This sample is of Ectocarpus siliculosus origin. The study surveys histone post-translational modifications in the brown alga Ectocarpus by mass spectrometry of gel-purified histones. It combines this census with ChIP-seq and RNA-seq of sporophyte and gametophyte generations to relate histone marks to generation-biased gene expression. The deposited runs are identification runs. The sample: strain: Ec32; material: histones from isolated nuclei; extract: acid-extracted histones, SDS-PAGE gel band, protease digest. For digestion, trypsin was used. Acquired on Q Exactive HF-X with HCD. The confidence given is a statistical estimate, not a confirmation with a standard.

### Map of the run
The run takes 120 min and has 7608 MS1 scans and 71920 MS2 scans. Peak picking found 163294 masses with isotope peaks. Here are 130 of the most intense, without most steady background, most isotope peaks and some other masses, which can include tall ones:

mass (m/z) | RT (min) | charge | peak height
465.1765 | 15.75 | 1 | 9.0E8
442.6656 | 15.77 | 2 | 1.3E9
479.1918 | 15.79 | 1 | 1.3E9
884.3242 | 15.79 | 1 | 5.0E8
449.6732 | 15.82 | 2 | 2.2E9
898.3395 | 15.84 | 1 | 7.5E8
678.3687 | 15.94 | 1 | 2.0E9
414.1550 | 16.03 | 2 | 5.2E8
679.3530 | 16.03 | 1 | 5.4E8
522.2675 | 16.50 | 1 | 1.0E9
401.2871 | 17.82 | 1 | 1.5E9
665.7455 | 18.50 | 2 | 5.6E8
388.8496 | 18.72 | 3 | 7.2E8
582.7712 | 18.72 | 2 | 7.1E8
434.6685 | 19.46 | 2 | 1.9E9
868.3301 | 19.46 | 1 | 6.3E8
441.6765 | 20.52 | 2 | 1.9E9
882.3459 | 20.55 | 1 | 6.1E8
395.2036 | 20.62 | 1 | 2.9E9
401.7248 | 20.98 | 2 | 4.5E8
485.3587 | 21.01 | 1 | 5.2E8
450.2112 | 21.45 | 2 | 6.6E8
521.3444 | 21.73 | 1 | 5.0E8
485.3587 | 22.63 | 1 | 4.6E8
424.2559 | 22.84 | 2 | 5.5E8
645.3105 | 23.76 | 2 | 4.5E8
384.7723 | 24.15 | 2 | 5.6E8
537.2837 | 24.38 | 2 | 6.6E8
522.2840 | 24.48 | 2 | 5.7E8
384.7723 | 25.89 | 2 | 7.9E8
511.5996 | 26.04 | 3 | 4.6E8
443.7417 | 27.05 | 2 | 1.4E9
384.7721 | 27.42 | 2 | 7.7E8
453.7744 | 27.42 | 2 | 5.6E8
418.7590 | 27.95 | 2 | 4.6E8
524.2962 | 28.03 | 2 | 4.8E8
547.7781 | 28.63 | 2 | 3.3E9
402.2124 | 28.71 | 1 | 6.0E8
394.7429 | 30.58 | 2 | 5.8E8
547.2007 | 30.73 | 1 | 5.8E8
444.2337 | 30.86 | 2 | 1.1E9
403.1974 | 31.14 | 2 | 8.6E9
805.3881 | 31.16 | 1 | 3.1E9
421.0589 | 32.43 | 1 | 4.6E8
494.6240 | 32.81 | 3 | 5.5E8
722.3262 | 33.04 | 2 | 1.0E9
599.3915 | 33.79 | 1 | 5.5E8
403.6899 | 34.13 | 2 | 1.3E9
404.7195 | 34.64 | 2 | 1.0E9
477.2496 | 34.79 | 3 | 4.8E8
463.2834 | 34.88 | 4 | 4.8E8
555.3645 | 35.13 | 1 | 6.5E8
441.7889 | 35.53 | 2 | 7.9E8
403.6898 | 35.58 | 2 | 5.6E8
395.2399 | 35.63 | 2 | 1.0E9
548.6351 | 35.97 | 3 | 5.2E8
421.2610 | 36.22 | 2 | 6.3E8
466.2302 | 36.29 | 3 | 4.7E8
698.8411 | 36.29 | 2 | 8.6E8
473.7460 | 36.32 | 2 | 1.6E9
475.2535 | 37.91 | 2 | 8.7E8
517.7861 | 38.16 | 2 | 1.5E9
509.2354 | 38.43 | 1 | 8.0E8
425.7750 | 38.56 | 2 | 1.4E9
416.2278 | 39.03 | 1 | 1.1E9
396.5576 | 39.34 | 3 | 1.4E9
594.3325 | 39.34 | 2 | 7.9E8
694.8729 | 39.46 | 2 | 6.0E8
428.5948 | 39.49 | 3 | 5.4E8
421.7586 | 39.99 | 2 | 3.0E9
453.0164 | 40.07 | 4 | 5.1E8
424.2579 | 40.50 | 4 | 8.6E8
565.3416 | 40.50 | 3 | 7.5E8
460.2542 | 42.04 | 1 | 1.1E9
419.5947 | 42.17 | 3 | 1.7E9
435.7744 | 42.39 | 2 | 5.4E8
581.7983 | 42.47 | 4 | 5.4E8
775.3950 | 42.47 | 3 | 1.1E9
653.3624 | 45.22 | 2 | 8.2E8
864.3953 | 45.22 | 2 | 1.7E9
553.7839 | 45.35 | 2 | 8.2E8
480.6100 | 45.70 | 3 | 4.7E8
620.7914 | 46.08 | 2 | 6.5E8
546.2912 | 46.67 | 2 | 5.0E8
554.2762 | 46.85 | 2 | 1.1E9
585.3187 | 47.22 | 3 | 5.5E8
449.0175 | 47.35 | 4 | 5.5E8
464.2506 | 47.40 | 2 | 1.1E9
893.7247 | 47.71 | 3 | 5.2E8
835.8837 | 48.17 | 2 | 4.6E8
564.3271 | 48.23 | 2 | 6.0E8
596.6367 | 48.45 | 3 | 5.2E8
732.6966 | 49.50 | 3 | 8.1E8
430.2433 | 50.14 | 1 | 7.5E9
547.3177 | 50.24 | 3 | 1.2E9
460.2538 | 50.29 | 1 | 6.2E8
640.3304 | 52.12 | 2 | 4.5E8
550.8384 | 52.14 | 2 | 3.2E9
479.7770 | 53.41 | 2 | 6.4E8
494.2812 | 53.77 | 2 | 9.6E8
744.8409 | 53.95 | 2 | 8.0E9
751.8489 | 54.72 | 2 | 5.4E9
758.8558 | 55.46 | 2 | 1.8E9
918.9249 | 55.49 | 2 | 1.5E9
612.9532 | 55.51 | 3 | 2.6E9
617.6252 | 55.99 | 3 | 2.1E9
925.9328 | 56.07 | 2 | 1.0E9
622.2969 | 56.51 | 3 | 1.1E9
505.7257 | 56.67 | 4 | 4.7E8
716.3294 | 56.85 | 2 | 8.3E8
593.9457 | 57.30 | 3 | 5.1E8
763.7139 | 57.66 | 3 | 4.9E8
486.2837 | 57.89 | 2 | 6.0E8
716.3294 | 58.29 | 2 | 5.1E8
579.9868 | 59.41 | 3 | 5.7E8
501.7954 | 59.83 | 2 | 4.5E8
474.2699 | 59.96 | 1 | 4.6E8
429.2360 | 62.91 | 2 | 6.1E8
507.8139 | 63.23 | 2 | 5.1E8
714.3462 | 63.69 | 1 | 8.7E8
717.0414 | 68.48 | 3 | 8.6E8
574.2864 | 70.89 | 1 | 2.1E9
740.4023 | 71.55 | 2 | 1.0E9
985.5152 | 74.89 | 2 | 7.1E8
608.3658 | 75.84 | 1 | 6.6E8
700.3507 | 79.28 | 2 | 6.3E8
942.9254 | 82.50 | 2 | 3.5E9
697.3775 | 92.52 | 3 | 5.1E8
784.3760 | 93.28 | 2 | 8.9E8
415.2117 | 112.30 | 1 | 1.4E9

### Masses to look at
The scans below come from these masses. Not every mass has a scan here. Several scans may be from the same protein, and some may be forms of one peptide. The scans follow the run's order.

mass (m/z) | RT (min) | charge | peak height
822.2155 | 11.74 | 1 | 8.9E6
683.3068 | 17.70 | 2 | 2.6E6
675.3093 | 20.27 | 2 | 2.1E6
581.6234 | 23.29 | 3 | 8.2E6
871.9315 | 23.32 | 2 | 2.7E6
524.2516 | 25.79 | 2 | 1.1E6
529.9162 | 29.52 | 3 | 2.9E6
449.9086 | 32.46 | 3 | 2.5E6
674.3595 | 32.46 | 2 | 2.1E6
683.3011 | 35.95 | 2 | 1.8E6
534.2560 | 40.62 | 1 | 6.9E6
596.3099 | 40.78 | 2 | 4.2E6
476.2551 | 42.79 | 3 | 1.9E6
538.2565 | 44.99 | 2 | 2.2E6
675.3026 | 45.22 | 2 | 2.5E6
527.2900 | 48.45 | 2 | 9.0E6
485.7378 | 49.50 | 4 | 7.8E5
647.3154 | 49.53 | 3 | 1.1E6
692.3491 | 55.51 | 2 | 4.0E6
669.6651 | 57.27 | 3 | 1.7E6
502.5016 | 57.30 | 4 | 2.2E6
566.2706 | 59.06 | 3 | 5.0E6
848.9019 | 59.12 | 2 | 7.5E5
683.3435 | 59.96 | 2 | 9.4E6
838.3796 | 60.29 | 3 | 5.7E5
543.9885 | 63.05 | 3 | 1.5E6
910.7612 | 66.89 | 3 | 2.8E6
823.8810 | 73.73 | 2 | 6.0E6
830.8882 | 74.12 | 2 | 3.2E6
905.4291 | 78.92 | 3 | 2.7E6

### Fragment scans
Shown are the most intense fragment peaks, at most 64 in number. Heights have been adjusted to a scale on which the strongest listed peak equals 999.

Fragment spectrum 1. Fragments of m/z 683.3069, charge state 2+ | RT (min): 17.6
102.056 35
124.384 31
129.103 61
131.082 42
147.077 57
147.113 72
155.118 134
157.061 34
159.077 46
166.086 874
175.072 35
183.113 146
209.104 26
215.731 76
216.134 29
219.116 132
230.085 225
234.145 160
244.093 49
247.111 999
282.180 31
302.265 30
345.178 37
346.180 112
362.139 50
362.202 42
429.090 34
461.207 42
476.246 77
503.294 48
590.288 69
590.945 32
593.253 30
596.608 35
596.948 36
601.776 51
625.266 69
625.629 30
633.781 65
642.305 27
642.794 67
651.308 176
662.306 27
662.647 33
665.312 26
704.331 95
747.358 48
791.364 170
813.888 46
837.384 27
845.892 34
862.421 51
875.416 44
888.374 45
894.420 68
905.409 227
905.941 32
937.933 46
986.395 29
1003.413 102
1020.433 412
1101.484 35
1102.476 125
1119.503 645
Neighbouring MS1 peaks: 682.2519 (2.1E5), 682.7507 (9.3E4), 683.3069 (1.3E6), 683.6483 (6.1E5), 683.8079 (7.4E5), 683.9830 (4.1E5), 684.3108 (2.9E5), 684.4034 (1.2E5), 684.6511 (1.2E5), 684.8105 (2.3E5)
Peak labels:
y1-H2O	129.103
y1	147.113
b2-CH4SO	183.113
y2-H2O	216.134
a2	219.116
y2	234.145
b2	247.111
b3-CH4SO	282.180
y3-NH3	345.178
b3	346.180
int M[Oxidation]VD	362.139
y3	362.202
b4	461.207
y4	476.246
y5	590.288
y11-NH3++	625.266
prec-CH4SO++	651.308
y6	704.331
y7	791.364
y8-NH3	888.374
y8	905.409
b9-H2O	986.395
y9-NH3	1003.413
y9	1020.433
y10-H2O	1101.484
y10-NH3	1102.476
y10	1119.503
Shortlist:
#1 VM[Oxidation]VDNSNNNQSK: 99%

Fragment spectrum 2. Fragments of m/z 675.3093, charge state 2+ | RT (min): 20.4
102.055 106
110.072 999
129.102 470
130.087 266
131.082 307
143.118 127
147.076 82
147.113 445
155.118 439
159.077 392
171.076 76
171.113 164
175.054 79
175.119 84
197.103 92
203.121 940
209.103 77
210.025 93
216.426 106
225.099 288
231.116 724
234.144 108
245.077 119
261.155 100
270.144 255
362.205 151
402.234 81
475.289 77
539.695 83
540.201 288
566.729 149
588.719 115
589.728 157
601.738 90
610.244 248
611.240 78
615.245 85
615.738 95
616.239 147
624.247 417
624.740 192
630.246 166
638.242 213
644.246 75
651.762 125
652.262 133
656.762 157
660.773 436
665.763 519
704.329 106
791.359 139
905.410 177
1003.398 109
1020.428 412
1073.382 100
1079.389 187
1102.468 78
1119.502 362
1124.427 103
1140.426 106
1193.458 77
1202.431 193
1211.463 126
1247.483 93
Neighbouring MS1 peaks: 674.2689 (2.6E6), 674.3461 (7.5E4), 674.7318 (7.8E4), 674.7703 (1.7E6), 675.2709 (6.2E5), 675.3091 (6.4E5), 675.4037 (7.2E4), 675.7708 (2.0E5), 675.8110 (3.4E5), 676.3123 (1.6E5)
Relative to scan 1, the neutral mass is about 16.00 Da lighter. Shared peaks include scan 1's y1, y2, y3, y6, y7, y8, y9 and y10. Shifted by that mass: scan 1's b2 to 231.116.
Peak labels:
y1-H2O	129.102
y1-NH3	130.087
y1	147.113
a2	203.121
b2	231.116
y2	234.144
y3	362.205
y6	704.329
y7	791.359
y8	905.410
y9-NH3	1003.398
y9	1020.428
y10-NH3	1102.468
y10	1119.502
Shortlist:
#1 VMVDNSNNNQSK: 99%

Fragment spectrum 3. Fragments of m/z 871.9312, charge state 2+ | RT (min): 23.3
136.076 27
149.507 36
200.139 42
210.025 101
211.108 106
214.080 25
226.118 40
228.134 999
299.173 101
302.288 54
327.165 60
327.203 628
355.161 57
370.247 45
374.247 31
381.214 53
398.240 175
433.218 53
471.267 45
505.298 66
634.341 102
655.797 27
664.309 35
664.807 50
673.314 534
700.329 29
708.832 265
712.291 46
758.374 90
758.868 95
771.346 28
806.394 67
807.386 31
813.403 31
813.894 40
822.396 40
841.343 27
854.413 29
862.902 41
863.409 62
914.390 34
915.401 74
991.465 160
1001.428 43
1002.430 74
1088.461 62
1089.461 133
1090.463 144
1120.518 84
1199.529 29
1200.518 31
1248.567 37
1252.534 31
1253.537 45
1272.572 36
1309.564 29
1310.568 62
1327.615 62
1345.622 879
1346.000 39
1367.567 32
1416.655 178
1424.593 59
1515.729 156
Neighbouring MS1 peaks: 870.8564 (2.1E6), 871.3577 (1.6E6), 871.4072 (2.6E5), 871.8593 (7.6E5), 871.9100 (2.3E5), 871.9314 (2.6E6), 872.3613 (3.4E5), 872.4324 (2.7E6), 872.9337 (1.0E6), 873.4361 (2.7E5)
Peak labels:
a2	200.139
b2-NH3	211.108
int PQ	226.118
b2	228.134
int QVA	299.173
b3	327.203
int PQE	355.161
a4	370.247
b4-NH3	381.214
b4	398.240
y4	505.298
y5	634.341
y12-H2O++	664.309
y12-NH3++	664.807
y12++	673.314
y13-NH3++	700.329
y13++	708.832
y14++	758.374
y14++ isotope	758.868
y7	806.394
y15++	822.396
prec-NH3++	863.409
y9	991.465
y10	1120.518
y11	1248.567
y12-H2O	1327.615
y12	1345.622
y13	1416.655
y14	1515.729
Shortlist:
#1 VQVAPQEGQGDESK[Methyl]EK: 90%
#2 VQVAPQEGQGDESKEK[Methyl]: 10%

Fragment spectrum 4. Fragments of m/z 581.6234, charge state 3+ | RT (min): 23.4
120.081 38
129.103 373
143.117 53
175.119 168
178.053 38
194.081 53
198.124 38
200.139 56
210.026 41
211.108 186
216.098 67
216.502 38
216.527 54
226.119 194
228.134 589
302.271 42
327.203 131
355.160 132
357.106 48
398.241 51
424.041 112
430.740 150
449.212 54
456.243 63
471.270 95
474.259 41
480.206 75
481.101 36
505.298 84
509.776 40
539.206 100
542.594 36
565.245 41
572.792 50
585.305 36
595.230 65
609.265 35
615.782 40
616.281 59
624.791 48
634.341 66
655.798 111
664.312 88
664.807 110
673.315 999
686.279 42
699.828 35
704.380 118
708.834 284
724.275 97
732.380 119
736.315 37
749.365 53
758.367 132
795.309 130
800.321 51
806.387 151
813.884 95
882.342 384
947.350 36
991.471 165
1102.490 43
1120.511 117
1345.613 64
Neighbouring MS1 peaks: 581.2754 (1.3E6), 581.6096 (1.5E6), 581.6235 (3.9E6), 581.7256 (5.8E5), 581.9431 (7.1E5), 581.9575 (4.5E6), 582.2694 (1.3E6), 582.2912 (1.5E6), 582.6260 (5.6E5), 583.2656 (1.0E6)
Same neutral mass as scan 3, in a different charge state and at about the same time. The peaks in common include scan 3's y5, y7, y9, y10, y12, y12++, y13++ and y14++.
Peak labels:
y1-H2O	129.103
int PQ-CO	198.124
a2	200.139
b2-NH3	211.108
int PQ	226.119
b2	228.134
b3	327.203
int PQE	355.160
b4	398.241
y4	505.298
y11-H2O++	615.782
y11-NH3++	616.281
y11++	624.791
y5	634.341
y12-H2O++	664.312
y12-NH3++	664.807
y12++	673.315
y13-H2O++	699.828
y13++	708.834
y6	749.365
y14++	758.367
y7	806.387
y15-NH3++	813.884
y9	991.471
y10	1120.511
y12	1345.613
Shortlist:
#1 VQVAPQEGQGDESK[Methyl]EK: 90%
#2 VQVAPQEGQGDESKEK[Methyl]: 5%

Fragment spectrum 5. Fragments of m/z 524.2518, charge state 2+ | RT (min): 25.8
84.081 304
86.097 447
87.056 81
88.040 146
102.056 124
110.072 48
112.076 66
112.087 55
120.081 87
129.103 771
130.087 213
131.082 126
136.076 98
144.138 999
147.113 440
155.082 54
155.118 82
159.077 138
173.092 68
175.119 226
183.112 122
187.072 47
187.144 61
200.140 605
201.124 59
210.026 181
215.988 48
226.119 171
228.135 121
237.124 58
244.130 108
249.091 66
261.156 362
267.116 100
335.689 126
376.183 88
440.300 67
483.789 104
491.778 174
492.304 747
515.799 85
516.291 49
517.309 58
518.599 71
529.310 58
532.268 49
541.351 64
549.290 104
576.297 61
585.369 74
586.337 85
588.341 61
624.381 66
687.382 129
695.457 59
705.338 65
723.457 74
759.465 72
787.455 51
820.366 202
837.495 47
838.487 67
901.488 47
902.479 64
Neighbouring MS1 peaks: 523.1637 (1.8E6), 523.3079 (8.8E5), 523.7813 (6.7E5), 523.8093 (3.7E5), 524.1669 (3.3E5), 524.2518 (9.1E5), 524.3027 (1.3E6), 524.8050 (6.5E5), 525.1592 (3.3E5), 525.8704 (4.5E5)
Peak labels:
Imm-K-NH3	84.081
Imm-L/I	86.097
a1	87.056
Imm-D	88.040
Imm-E	102.056
y1-H2O	129.103
y1-NH3	130.087
y1	147.113
a2	200.140
b2	228.135
y2-NH3	244.130
y2	261.156
y3	376.183
y5	576.297
y6	705.338
y7	820.366
Shortlist:
#1 NLDETVDNK: 99%

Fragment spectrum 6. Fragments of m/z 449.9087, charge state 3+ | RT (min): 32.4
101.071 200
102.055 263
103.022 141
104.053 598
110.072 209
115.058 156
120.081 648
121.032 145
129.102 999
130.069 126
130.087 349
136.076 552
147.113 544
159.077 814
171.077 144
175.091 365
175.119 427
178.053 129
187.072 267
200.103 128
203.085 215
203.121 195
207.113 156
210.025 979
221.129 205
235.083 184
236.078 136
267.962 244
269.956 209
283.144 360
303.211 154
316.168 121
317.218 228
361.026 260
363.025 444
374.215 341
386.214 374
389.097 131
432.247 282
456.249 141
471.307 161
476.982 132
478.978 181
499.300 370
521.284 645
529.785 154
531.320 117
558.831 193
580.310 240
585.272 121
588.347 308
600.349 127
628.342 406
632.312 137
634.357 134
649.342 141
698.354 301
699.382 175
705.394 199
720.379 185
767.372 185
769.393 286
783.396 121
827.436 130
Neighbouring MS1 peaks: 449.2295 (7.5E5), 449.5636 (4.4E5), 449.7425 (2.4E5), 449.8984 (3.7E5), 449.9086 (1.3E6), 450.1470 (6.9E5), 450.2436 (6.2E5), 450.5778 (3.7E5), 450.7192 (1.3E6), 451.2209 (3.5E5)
Peak labels:
Imm-Q	101.071
Imm-E	102.055
Imm-F	120.081
y1	175.119
y3	374.215
b3	386.214
a4	471.307
b4	499.300
y4	521.284
a5	600.349
b5	628.342
y5-NH3	632.312
y5	649.342
b6	699.382
y6	720.379
b7	827.436
Shortlist:
#1 RTQLEAQFAQR: 99%

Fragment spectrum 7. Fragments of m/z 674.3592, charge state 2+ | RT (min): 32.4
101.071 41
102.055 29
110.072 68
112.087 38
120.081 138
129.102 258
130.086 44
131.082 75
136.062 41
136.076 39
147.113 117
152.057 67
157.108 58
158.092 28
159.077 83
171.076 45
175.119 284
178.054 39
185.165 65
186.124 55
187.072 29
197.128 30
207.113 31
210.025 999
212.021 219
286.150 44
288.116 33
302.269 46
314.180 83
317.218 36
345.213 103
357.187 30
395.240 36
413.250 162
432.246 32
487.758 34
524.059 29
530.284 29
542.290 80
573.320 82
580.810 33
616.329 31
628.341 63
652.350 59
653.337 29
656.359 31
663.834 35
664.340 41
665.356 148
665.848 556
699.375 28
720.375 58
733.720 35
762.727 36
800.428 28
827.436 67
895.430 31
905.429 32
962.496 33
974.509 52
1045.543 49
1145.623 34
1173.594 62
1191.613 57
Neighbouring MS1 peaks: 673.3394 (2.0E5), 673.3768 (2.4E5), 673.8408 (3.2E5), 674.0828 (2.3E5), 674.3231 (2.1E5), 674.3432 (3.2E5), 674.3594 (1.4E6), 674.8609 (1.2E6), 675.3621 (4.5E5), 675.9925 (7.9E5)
The same neutral mass as scan 6, at another charge and at about the same time. The peaks in common include scan 6's b5, b6, b7, y1 and y6.
Peak labels:
Imm-Q	101.071
Imm-E	102.055
Imm-R-NH3	112.087
Imm-F	120.081
y1-H2O	157.108
y1-NH3	158.092
y1	175.119
y2-NH3	286.150
y3-NH3	357.187
b8++	487.758
b5	628.341
prec-H2O++	665.356
prec-NH3++	665.848
b6	699.375
y6	720.375
b7	827.436
y8	962.496
b8	974.509
b9	1045.543
b10	1173.594
y10	1191.613
Shortlist:
#1 RTQLEAQFAQR: 99%

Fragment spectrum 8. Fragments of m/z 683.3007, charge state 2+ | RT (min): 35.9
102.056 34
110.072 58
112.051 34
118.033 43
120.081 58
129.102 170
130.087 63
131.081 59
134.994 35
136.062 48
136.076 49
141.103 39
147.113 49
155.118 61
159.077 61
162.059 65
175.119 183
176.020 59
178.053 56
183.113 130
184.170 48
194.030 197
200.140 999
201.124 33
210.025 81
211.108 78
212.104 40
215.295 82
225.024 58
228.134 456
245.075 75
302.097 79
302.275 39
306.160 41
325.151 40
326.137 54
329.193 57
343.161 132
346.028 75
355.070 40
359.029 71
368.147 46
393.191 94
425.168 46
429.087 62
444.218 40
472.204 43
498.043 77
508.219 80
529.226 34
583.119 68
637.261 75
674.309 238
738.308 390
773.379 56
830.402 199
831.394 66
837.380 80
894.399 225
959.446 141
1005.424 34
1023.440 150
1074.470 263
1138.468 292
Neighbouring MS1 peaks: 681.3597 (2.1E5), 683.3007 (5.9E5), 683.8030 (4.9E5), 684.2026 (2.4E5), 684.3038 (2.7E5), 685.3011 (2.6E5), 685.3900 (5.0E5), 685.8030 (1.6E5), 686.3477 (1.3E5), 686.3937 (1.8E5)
Peak labels:
Imm-E	102.056
y1	175.119
int VT-H2O	183.113
a2	200.140
int VT	201.124
b2-NH3	211.108
b2	228.134
int DE	245.075
int DEG	302.097
b3-H2O	325.151
b3-NH3	326.137
y3-CH4SO	329.193
b3	343.161
y3	393.191
y4-CH4SO	444.218
b4	472.204
y4	508.219
b5	529.226
y5	637.261
y6-CH4SO	674.309
y6	738.308
y7-CH4SO	773.379
y8-CH4SO	830.402
y7	837.380
y8	894.399
y9-CH4SO	959.446
y9-H2O	1005.424
y9	1023.440
y10-CH4SO	1074.470
y10	1138.468
Shortlist:
#1 NLDEGVTEDAM[Oxidation]R: 99%

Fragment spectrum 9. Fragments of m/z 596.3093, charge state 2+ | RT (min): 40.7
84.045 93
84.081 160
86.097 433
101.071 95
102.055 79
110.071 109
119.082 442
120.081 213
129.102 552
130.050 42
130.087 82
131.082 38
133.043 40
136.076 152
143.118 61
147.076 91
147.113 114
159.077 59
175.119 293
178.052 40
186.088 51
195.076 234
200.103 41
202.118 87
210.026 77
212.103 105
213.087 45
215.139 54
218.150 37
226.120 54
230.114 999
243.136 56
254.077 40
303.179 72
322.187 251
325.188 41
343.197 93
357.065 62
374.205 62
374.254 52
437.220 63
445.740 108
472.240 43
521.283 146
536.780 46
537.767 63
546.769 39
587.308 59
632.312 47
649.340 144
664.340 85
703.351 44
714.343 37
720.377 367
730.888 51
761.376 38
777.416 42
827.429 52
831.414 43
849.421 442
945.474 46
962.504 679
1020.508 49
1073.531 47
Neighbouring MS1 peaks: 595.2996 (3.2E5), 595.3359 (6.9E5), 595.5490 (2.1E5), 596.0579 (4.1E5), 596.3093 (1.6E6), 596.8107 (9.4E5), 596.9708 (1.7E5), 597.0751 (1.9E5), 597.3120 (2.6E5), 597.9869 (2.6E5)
Compared with scan 7, this peptide measures about 156.10 Da lighter. Shared peaks include that scan's y1, y6 and y8. Moved by the same mass: that scan's b5 to 472.240 (b4 here).
Peak labels:
Imm-E-H2O	84.045
Imm-L/I	86.097
Imm-Q	101.071
Imm-E	102.055
Imm-F	120.081
y1	175.119
int AQ	200.103
a2	202.118
b2-H2O	212.103
b2-NH3	213.087
int LE-CO	215.139
b2	230.114
int LE	243.136
y2	303.179
b3-H2O	325.188
b3	343.197
b4	472.240
y4	521.283
y9-H2O++	536.780
prec-H2O++	587.308
y5-NH3	632.312
y5	649.340
y6-NH3	703.351
y6	720.377
y7-H2O	831.414
y7	849.421
y8-NH3	945.474
y8	962.504
y9-NH3	1073.531
Shortlist:
#1 TQLEAQFAQR: 99%

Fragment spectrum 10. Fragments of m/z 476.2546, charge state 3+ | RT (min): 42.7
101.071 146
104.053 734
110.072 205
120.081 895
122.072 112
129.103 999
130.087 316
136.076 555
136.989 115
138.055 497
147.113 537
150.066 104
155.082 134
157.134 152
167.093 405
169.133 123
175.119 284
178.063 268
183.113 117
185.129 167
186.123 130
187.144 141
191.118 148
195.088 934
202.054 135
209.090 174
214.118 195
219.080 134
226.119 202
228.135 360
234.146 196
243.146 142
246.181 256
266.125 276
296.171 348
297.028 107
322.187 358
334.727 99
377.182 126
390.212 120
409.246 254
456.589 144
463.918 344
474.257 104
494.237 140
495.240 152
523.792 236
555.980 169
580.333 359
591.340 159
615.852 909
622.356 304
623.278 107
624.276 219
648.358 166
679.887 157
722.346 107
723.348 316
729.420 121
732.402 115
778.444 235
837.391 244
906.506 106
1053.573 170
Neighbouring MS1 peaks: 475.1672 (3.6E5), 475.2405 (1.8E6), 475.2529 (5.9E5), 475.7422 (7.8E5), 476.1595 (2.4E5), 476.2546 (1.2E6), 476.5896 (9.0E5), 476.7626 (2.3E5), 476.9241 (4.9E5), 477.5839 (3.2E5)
Peak labels:
Imm-Q	101.071
Imm-M	104.053
Imm-F	120.081
y1-H2O	129.103
y1-NH3	130.087
Imm-Y	136.076
y1	147.113
y2	246.181
int NVY	377.182
int NKF	390.212
y3	409.246
y10++	591.340
y5	622.356
y11++	648.358
y7	778.444
y8	906.506
y9	1053.573
Shortlist:
#1 MNKFQGVNVYVK: 99%

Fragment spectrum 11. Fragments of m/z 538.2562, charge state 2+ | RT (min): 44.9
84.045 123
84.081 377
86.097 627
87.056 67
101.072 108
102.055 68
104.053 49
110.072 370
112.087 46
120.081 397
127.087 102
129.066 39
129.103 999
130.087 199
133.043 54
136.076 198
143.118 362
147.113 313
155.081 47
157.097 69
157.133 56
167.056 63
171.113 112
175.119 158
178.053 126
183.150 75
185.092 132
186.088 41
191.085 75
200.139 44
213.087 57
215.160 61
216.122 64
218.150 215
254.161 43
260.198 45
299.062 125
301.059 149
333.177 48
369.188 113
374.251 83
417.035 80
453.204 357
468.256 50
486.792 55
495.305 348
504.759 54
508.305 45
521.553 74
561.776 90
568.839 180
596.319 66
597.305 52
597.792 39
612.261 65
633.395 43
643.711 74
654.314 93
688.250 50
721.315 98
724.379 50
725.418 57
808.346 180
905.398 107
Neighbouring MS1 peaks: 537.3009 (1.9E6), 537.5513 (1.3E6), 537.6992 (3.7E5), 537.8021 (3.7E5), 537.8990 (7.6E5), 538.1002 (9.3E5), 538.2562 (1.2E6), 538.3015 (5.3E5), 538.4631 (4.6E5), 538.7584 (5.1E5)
Peak labels:
Imm-K-NH3	84.081
Imm-L/I	86.097
y1-H2O	129.103
y1-NH3	130.087
a2	143.118
y1	147.113
b2	171.113
y2-H2O	200.139
y2	218.150
y3	333.177
y8++	453.204
y6	721.315
y7	808.346
y8	905.398
Shortlist:
#1 GLPSSWDDAK: 99%
Looks chimeric with: RPDVQQFHNANIKFPLTHRLPR/5 at m/z 537.70, with y1 175.119, b2 254.161, b3 369.188, b4 468.256, b5 596.319, b6 724.379

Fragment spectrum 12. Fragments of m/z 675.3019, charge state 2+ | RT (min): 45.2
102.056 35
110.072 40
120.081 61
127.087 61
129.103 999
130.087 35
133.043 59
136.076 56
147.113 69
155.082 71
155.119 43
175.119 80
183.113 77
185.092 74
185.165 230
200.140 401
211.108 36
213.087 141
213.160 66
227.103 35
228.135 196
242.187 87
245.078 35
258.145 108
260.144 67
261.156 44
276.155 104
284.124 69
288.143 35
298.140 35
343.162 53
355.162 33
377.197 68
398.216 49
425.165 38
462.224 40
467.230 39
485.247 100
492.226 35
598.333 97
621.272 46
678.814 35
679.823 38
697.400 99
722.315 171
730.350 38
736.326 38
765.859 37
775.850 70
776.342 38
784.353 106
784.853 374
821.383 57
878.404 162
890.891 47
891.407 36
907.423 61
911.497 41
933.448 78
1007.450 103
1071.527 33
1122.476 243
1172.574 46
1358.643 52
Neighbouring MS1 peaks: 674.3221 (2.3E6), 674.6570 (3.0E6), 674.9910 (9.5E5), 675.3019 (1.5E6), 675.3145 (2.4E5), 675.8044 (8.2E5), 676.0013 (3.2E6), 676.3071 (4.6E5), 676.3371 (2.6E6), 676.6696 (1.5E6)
Against scan 8, this peptide measures about 16.00 Da lighter. Shared peaks include scan 8's b2, b3 and y1. Shifted by that mass: that scan's y3 to 377.197, y4 to 492.226, y5 to 621.272, y6 to 722.315, y7 to 821.383.
Peak labels:
Imm-E	102.056
y1	175.119
a2	200.140
b2-NH3	211.108
b2	228.135
int GVT	258.145
b3	343.162
y3	377.197
y4	492.226
y5	621.272
y6	722.315
y7	821.383
y8	878.404
y9	1007.450
y10	1122.476
Shortlist:
#1 NLDEGVTEDAMR: 99%
Looks chimeric with: IVGPEATGETC[Carbamidomethyl]DVVISHGGK/3 at m/z 676.00, with y1 147.113, b2 213.160, y3 261.156, y4 398.216, y5 485.247, y6 598.333, y7 697.400, y9 911.497, y10 1071.527, y11 1172.574, y13 1358.643

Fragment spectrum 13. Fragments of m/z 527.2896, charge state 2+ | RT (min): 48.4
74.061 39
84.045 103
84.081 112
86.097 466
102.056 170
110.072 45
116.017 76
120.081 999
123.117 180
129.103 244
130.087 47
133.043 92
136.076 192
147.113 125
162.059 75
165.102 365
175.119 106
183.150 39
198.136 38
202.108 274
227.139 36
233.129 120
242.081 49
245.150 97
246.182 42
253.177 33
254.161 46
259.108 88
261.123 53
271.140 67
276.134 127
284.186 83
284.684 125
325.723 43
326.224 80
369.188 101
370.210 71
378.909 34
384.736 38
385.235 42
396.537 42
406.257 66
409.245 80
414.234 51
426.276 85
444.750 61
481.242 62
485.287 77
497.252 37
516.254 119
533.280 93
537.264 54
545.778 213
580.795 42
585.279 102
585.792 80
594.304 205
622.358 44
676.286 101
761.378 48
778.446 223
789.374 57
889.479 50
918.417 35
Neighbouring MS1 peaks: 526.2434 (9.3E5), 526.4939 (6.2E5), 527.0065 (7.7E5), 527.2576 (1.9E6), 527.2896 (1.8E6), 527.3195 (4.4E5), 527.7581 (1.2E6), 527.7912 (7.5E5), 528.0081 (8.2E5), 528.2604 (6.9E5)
Relative to scan 10, this peptide measures about 373.18 Da lighter. Shared peaks include scan 10's y1, y2, y3, y5 and y7.
Peak labels:
Imm-Q-NH3	84.045
Imm-K-NH3	84.081
Imm-F	120.081
y1-H2O	129.103
y1-NH3	130.087
Imm-Y	136.076
y1	147.113
y2	246.182
b2-NH3	259.108
int GVN	271.140
b2	276.134
int GVNV	370.210
y3	409.245
y5	622.358
y7	778.446
y8-NH3	889.479
Shortlist:
#1 FQGVNVYVK: 99%

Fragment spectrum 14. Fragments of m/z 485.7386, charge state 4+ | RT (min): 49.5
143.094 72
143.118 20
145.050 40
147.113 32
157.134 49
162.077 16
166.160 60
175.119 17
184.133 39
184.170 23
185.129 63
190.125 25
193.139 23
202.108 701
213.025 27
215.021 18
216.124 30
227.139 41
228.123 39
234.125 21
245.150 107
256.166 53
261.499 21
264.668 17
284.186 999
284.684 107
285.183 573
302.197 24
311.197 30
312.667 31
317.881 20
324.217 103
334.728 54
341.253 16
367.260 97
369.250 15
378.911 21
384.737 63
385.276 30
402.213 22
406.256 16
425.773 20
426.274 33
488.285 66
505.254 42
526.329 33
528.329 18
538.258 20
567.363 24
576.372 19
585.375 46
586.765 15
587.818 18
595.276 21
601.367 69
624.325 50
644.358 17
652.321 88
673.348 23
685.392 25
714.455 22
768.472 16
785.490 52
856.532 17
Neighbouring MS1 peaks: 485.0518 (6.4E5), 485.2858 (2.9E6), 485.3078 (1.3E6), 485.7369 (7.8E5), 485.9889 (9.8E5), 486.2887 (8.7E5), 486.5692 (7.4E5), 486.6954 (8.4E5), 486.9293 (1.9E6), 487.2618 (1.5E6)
Peak labels:
y1	147.113
b5	505.254
y9++	538.258
y10-NH3++	586.765
y10++	595.276
a6	624.325
b6	652.321
Shortlist:
#1 SRGFGFVNFEEHESAVK: 90%
Looks chimeric with: LAALLGAAAAK/2 at m/z 485.31, with b2 185.129, b3 256.166, b4 369.250, y6 488.285, y7 601.367, y8 714.455, y9 785.490, y10 856.532

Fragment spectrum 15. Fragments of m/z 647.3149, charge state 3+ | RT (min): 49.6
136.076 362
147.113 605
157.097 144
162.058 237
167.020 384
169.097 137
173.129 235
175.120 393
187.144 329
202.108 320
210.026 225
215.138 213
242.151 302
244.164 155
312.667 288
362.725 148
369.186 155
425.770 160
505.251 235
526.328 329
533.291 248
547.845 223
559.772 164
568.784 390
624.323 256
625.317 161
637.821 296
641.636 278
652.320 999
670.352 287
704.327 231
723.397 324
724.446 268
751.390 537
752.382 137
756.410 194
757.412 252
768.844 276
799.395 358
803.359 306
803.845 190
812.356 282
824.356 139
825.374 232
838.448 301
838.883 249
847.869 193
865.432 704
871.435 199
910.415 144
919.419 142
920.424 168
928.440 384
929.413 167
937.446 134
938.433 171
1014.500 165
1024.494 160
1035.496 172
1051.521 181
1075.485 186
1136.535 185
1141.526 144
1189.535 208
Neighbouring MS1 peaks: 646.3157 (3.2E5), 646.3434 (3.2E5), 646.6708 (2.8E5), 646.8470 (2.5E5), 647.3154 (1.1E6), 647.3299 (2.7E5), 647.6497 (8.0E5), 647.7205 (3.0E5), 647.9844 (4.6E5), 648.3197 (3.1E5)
The same neutral mass as scan 14, in a different charge state and at about the same time. Recurring here: scan 14's b5, b6 and y1.
Peak labels:
y1	147.113
b5	505.251
y5	533.291
a6	624.323
prec-NH3+++	641.636
b6	652.320
y6	670.352
b12++	704.327
a7	723.397
b7	751.390
b13++	768.844
y7	799.395
b14-H2O++	803.359
b14-NH3++	803.845
b14++	812.356
b15-H2O++	838.883
b15++	847.869
b8	865.432
y8-H2O	910.415
y8	928.440
b10	1141.526
y10	1189.535
Shortlist:
#1 SRGFGFVNFEEHESAVK: 99%

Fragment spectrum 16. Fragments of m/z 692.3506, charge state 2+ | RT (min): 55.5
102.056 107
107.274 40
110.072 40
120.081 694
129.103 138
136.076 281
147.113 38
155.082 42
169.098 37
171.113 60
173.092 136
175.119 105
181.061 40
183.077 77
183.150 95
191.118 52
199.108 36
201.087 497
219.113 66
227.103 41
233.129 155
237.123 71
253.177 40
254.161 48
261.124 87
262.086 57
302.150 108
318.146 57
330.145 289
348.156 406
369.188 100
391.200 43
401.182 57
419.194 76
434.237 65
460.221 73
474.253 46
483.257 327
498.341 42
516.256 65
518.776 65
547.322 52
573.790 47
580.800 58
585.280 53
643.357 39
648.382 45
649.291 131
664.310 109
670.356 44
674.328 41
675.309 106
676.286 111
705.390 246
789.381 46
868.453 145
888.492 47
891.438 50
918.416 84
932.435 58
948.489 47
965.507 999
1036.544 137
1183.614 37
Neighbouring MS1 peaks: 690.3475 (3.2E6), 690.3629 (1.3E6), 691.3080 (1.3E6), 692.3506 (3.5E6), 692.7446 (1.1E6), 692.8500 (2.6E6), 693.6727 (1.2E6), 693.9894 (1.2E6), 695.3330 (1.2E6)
Peak labels:
a1	102.056
Imm-F	120.081
Imm-Y	136.076
int AP	169.098
a2	173.092
y1	175.119
b2-H2O	183.077
int AF-CO	191.118
b2	201.087
int AF	219.113
int PY-CO	233.129
int PY	261.124
int PYG	318.146
b3-H2O	330.145
b3	348.156
a4	391.200
b4-H2O	401.182
b4	419.194
y4	434.237
y9-H2O++	474.253
y9++	483.257
y10++	518.776
y5	547.322
y7	705.390
y8	868.453
y9-NH3	948.489
y9	965.507
y10	1036.544
y11	1183.614
Shortlist:
#1 EAFAPYGTITSAR: 99%

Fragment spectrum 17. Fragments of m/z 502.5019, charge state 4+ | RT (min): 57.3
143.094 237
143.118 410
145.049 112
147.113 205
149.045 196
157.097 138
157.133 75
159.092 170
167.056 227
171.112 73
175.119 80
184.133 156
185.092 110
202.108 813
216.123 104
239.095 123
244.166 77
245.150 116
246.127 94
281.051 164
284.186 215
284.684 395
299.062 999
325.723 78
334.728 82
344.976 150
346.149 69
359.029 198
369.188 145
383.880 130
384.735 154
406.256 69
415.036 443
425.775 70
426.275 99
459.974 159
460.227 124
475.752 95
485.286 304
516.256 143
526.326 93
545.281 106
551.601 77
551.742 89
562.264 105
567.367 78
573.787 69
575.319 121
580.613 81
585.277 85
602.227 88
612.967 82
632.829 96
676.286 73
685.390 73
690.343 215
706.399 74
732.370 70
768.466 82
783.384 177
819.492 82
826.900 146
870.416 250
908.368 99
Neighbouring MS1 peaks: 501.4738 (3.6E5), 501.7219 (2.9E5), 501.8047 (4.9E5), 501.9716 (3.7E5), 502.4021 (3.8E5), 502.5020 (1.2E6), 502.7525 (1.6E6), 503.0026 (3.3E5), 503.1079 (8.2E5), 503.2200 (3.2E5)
Peak labels:
a2	143.118
y1	147.113
Imm-W	159.092
b2	171.112
y9+++	383.880
y15++++	459.974
y15++++ isotope	460.227
y7++	475.752
y13+++	551.601
int REEF	562.264
y9++	575.319
y14+++	580.613
y15+++	612.967
y10++	632.829
y11++	690.343
y12++	783.384
y13++	826.900
y14++	870.416
Shortlist:
#1 GLPSSWDDAKLREEFEK: 99%

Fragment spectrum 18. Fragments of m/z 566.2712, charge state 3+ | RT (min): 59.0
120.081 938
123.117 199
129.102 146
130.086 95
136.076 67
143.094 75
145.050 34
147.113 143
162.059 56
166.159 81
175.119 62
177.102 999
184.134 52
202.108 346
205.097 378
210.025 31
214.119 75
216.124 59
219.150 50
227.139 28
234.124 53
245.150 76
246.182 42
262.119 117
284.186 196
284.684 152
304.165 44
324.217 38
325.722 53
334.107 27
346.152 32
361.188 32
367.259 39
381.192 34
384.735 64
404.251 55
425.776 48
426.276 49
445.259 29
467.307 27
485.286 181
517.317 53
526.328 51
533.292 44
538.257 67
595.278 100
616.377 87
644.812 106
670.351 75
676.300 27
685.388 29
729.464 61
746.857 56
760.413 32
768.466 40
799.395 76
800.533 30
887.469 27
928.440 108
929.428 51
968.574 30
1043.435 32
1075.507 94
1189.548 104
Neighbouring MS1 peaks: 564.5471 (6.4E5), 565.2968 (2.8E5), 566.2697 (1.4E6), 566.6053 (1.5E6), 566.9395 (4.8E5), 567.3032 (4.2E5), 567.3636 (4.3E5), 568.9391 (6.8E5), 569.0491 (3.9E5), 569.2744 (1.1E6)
Relative to scan 15, this peptide measures about 243.13 Da lighter. Recurring here: that scan's y1, y5, y6, y7, y8 and y10. Shifted by that mass: scan 15's b5 to 262.119 (b3 here).
Peak labels:
Imm-F	120.081
y1-H2O	129.102
y1-NH3	130.086
y1	147.113
a2	177.102
b2	205.097
int VN	214.119
a3	234.124
y2	246.182
b3	262.119
int GFV	304.165
int FVN	361.188
y4	404.251
y5	533.292
y9++	538.257
y10++	595.278
y11++	644.812
y6	670.351
y13++	746.857
y7	799.395
y8	928.440
y9	1075.507
y10	1189.548
Shortlist:
#1 GFGFVNFEEHESAVK: 99%

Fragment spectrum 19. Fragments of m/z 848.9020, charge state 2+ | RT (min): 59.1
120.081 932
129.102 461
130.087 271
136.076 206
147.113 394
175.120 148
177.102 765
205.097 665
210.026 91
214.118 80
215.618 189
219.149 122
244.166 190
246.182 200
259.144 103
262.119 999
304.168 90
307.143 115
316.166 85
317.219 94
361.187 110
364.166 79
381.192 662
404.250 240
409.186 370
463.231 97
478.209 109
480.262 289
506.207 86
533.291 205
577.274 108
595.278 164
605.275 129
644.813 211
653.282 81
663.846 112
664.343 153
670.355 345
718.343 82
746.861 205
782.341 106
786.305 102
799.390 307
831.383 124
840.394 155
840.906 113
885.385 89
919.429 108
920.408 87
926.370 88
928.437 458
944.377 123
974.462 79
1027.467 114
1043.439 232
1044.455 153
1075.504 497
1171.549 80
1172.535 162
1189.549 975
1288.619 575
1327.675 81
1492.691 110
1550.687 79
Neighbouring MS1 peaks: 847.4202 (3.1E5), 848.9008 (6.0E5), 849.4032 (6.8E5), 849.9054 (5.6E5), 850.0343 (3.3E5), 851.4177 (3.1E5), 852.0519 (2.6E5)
The same neutral mass as scan 18, in a different charge state and at about the same time. Shared peaks include that scan's y6, y7, y8, y9, y10, y10++, y11++ and y13++.
Peak labels:
Imm-F	120.081
y1-H2O	129.102
y1-NH3	130.087
y1	147.113
a2	177.102
b2	205.097
int VN	214.118
y2	246.182
b3	262.119
int GFV	304.168
y3	317.219
int FVN	361.187
a4	381.192
y4	404.250
b4	409.186
y5	533.291
y10++	595.278
b6-NH3	605.275
y11++	644.813
y6	670.355
y12++	718.343
y13++	746.861
y7	799.390
prec-NH3++	840.394
y8	928.437
y9	1075.504
y10-H2O	1171.549
y10-NH3	1172.535
y10	1189.549
y11	1288.619
y13	1492.691
b14	1550.687
Shortlist:
#1 GFGFVNFEEHESAVK: 99%

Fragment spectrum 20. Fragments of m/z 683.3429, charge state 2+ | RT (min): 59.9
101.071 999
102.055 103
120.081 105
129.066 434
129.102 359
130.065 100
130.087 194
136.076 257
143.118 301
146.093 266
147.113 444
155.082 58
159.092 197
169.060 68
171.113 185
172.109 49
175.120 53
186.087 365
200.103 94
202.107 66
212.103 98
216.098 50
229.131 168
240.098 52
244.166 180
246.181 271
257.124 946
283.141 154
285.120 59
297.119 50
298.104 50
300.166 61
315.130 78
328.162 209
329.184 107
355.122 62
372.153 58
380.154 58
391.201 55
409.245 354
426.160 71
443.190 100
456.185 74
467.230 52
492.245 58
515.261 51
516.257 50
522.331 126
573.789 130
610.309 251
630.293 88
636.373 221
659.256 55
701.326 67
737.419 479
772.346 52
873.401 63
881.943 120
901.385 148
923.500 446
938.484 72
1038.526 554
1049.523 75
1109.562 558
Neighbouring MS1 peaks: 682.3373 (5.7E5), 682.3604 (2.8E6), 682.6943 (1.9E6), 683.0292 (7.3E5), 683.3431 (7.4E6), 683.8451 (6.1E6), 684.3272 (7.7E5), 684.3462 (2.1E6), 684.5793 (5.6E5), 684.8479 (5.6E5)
Peak labels:
a2	101.071
b2	129.066
y1-H2O	129.102
y1-NH3	130.087
Imm-Y	136.076
y1	147.113
Imm-W	159.092
int QA-CO	172.109
int GQ	186.087
int QA	200.103
int TN	216.098
a3	229.131
b3-NH3	240.098
y2	246.181
b3	257.124
a4	300.166
int QAD	315.130
b4	328.162
int TNL	329.184
int GQAD	372.153
int NLY	391.201
y3	409.245
b5-NH3	426.160
b5	443.190
int TNLY	492.245
int WTNL	515.261
y4	522.331
y10-H2O++	610.309
y5	636.373
y6	737.419
y7	923.500
y8	1038.526
y9	1109.562
Shortlist:
#1 AGQADWTNLYVK: 99%

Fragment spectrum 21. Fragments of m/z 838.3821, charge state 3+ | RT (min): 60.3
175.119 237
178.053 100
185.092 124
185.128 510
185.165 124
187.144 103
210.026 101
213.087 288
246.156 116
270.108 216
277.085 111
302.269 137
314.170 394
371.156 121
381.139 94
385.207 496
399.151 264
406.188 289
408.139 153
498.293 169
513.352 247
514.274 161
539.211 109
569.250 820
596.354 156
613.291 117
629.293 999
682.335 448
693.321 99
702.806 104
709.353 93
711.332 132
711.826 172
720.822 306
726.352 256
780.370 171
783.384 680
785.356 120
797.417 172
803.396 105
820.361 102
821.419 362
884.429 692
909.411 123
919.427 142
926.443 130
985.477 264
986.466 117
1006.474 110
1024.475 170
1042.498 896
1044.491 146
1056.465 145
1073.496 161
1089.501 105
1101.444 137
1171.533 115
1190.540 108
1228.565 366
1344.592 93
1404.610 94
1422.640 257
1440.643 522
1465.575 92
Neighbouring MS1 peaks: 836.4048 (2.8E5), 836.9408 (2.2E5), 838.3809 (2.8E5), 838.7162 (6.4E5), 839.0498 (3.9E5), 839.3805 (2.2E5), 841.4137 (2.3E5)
Peak labels:
y1	175.119
int PD-CO	185.092
b2	185.128
int PD	213.087
y2	246.156
int PDG	270.108
int EM[Oxidation]	277.085
b3	314.170
b4	385.207
int PDGE	399.151
y3	406.188
b5	498.293
y4	569.250
y5	682.335
b7-NH3	709.353
y13-H2O++	711.826
y13++	720.822
y6	783.384
b8	797.417
y7	884.429
y8	985.477
y9	1042.498
b10-NH3	1056.465
b10	1073.496
y10	1171.533
y11	1228.565
y13-H2O	1422.640
y13	1440.643
Shortlist:
#1 AIEALNNAEM[Oxidation]PDGEGTTTLYC[Carbamidomethyl]AR: 99%

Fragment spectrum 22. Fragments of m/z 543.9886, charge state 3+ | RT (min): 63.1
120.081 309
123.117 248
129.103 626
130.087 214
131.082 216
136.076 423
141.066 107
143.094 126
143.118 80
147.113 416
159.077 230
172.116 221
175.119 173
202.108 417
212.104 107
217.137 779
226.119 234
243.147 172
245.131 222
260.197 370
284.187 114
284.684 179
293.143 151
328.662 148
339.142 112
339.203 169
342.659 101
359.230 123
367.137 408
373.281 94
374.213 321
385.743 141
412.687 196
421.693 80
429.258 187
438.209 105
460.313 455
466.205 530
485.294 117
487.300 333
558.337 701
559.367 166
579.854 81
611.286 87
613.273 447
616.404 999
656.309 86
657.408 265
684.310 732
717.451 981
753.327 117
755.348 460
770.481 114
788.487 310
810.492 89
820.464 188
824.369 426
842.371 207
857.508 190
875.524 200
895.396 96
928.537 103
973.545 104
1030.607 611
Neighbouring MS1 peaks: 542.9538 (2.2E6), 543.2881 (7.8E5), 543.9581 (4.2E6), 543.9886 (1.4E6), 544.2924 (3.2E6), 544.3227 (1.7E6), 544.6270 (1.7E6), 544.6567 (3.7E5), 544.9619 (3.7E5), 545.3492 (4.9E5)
Peak labels:
Imm-Y	136.076
y1	175.119
a2	217.137
b2	245.131
y3	374.213
y4	487.300
y5	558.337
y10++	579.854
y6	657.408
b7	810.492
y7	820.464
y9	1030.607
Shortlist:
#1 MLLNKPIYVALAQR: 99%

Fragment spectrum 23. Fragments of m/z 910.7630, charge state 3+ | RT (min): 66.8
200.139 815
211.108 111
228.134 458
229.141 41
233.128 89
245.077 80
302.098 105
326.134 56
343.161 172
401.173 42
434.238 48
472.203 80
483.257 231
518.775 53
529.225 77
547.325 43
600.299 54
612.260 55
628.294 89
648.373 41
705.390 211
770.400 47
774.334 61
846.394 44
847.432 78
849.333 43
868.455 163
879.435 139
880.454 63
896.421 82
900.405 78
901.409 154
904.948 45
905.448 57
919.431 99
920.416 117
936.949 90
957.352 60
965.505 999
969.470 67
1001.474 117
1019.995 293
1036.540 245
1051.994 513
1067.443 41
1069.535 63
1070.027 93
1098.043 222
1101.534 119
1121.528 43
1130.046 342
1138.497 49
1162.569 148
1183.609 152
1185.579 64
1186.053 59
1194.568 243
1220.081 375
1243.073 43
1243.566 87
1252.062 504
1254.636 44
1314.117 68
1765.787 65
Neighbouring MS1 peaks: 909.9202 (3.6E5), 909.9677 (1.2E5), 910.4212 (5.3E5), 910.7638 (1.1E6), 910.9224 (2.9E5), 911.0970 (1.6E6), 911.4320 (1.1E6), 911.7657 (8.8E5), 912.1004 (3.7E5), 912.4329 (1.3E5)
Relative to scan 8, this peptide measures about 1364.68 Da heavier. The peaks in common include scan 8's b2, b3, b4 and b5.
Peak labels:
a2	200.139
b2-NH3	211.108
b2	228.134
b2 isotope	229.141
int DE	245.077
int DEG	302.098
b3-NH3	326.134
b3	343.161
y4	434.238
b4	472.203
y9++	483.257
y10++	518.775
b5	529.225
y5	547.325
a6	600.299
b6	628.294
y6	648.373
y7	705.390
y14++	770.400
b14++	774.334
y16-CH4SO++	847.432
y8	868.455
y16++	879.435
y17-CH4SO++	904.948
y17-CH4SO++ isotope	905.448
y17++	936.949
y9	965.505
y18-CH4SO++	969.470
y18++	1001.474
y19-CH4SO++	1019.995
y10	1036.540
y19++	1051.994
y20-CH4SO++	1069.535
y20-CH4SO++ isotope	1070.027
y21-CH4SO++	1098.043
y20++	1101.534
y21-NH3++	1121.528
y21++	1130.046
y22-CH4SO++	1162.569
y11	1183.609
y22-NH3++	1186.053
y22++	1194.568
y23-CH4SO++	1220.081
b23++	1243.073
y23-NH3++	1243.566
y23++	1252.062
y12	1254.636
b16	1765.787
Shortlist:
#1 NLDEGVTEDAM[Oxidation]REAFAPYGTITSAR: 99%

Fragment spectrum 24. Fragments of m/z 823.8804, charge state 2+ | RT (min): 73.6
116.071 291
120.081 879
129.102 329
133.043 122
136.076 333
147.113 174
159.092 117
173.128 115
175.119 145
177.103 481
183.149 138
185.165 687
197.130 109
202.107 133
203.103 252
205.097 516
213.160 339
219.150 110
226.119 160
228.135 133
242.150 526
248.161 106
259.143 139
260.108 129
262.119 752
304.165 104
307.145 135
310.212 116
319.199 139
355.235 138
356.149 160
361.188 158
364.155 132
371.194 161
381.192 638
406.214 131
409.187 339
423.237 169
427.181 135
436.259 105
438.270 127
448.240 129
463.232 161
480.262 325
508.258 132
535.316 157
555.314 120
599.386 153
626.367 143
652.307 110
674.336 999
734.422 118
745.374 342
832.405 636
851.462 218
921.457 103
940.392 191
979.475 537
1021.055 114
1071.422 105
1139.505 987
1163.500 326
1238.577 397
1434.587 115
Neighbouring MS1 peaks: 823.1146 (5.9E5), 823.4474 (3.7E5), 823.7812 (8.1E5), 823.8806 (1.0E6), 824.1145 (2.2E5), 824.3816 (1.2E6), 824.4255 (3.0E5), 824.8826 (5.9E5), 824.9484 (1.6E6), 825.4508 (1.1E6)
Peak labels:
Imm-F	120.081
y1-H2O	129.102
Imm-C(cam)	133.043
y1	147.113
a2	177.103
b2	205.097
y2	248.161
int VC[Carbamidomethyl]	260.108
b3	262.119
int GFV	304.165
y3	319.199
int PEE	356.149
a4	381.192
b4	409.187
int APEE	427.181
y4	448.240
a5	480.262
b5	508.258
y6	674.336
y7	745.374
y8	832.405
y9	979.475
y10	1139.505
y11	1238.577
Shortlist:
#1 GFGFVC[Carbamidomethyl]FSAPEEATK: 99%

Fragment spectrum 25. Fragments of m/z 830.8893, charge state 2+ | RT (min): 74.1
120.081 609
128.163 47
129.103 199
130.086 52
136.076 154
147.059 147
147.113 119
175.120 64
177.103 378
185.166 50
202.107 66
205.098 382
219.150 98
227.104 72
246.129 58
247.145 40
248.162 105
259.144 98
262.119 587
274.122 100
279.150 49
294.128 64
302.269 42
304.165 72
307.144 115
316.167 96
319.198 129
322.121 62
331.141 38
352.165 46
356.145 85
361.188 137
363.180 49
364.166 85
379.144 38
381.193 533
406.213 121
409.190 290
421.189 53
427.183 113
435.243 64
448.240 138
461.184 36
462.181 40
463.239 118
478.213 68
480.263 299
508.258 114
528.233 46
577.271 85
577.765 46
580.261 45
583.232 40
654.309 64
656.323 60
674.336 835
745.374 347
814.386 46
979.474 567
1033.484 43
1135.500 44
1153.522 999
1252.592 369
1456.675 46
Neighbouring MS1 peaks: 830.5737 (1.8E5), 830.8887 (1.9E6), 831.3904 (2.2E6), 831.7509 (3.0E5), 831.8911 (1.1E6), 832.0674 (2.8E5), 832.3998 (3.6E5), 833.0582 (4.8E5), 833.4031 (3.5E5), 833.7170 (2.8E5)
Against scan 24, this peptide measures about 14.02 Da heavier. The peaks in common include scan 24's b5, y1, y2, y3, y4, y6, y7 and y9. Moved by the same mass: that scan's y10 to 1153.522, y11 to 1252.592.
Peak labels:
Imm-F	120.081
y1-H2O	129.103
y1-NH3	130.086
y1	147.113
a2	177.103
b2	205.098
int FV-CO	219.150
int PE	227.104
int VC[Propionamide]-CO	246.129
int FV	247.145
y2	248.162
b3	262.119
int VC[Propionamide]	274.122
int C[Propionamide]F-CO	294.128
int GFV	304.165
y3	319.198
int C[Propionamide]F	322.121
int FGF	352.165
int PEE	356.145
a4	381.193
b4	409.190
int FVC[Propionamide]	421.189
int APEE	427.183
y4	448.240
int GFVC[Propionamide]	478.213
a5	480.263
b5	508.258
int PEEAT	528.233
y6-H2O	656.323
y6	674.336
y7	745.374
y9	979.474
y10	1153.522
y11	1252.592
y13	1456.675
Shortlist:
#1 GFGFVC[Propionamide]FSAPEEATK: 90%

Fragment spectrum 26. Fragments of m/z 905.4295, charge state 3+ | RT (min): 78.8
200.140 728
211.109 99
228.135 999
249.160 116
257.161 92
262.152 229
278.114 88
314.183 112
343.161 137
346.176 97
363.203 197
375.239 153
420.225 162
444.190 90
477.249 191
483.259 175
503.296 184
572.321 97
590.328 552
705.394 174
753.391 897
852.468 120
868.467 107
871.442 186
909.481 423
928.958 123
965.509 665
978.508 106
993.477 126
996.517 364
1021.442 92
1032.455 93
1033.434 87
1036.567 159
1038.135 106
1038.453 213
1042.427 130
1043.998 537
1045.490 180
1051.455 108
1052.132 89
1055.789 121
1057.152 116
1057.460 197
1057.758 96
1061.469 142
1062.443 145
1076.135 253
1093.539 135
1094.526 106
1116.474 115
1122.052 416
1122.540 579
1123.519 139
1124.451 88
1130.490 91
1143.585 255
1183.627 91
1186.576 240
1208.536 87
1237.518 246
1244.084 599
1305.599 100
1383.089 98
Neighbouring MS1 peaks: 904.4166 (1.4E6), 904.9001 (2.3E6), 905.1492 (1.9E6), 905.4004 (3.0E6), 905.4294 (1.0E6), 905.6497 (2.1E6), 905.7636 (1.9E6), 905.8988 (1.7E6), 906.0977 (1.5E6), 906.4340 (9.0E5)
Relative to scan 23, the neutral mass is about 16.00 Da lighter. Shared peaks include that scan's b2, b3, y7, y8, y9, y9++ and y11. Moved by the same mass, divided by the ion's charge: that scan's y16++ to 871.442, y17++ to 928.958, y18++ to 993.477, y19++ to 1043.998, y20++ to 1093.539.
Peak labels:
a2	200.140
b2-NH3	211.109
b2	228.135
b3	343.161
y9++	483.259
y7	705.394
y8	868.467
y16++	871.442
y17++	928.958
y9	965.509
y18++	993.477
y19++	1043.998
y20++	1093.539
y21++	1122.052
y11	1183.627
y22++	1186.576
y23++	1244.084
Shortlist:
#1 NLDEGVTEDAMREAFAPYGTITSAR: 99%

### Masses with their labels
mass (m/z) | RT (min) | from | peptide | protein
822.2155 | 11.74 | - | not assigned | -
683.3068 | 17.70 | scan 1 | VM[Oxidation]VDNSNNNQSK | PABP
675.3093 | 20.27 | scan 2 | VMVDNSNNNQSK | PABP
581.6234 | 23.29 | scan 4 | VQVAPQEGQGDESK[Methyl]EK (site uncertain) | PABP
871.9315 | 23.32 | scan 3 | VQVAPQEGQGDESK[Methyl]EK (site uncertain) | PABP
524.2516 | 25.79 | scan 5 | NLDETVDNK | PABP
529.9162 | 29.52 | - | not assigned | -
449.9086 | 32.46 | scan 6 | RTQLEAQFAQR | PABP
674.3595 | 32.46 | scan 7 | RTQLEAQFAQR | PABP
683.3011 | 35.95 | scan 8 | NLDEGVTEDAM[Oxidation]R | PABP
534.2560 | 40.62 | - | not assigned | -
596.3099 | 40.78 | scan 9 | TQLEAQFAQR | PABP
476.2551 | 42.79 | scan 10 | MNKFQGVNVYVK | PABP
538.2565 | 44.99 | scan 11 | GLPSSWDDAK | PABP
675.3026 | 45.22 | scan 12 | NLDEGVTEDAMR | PABP
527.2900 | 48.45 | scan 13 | FQGVNVYVK | PABP
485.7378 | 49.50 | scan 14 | SRGFGFVNFEEHESAVK | PABP
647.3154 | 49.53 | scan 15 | SRGFGFVNFEEHESAVK | PABP
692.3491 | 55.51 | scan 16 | EAFAPYGTITSAR | PABP
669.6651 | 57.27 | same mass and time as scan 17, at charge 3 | GLPSSWDDAKLREEFEK | PABP
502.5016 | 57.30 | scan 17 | GLPSSWDDAKLREEFEK | PABP
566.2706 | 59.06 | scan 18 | GFGFVNFEEHESAVK | PABP
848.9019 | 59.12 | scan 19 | GFGFVNFEEHESAVK | PABP
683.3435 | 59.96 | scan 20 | AGQADWTNLYVK | PABP
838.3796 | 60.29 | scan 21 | AIEALNNAEM[Oxidation]PDGEGTTTLYC[Carbamidomethyl]AR | PABP
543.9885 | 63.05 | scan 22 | MLLNKPIYVALAQR | PABP
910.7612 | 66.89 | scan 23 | NLDEGVTEDAM[Oxidation]REAFAPYGTITSAR | PABP
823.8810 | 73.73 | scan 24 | GFGFVC[Carbamidomethyl]FSAPEEATK | PABP
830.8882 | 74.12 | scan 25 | GFGFVC[Propionamide]FSAPEEATK | PABP
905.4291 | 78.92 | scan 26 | NLDEGVTEDAMREAFAPYGTITSAR | PABP

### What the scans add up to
- Scans 1, 2, 3, 4, 5, 6, 7, 8, 9, 10, 11, 12, 13, 14, 15, 16, 17, 18, 19, 20, 21, 22, 23, 24, 25 and 26: 18 peptides of Polyadenylate-binding protein (PABP, D8LTD5). These scans cover residues 136-144, 212-240, 249-264, 272-311, 334-397, 406-419 and 424-434 of its 688 residues.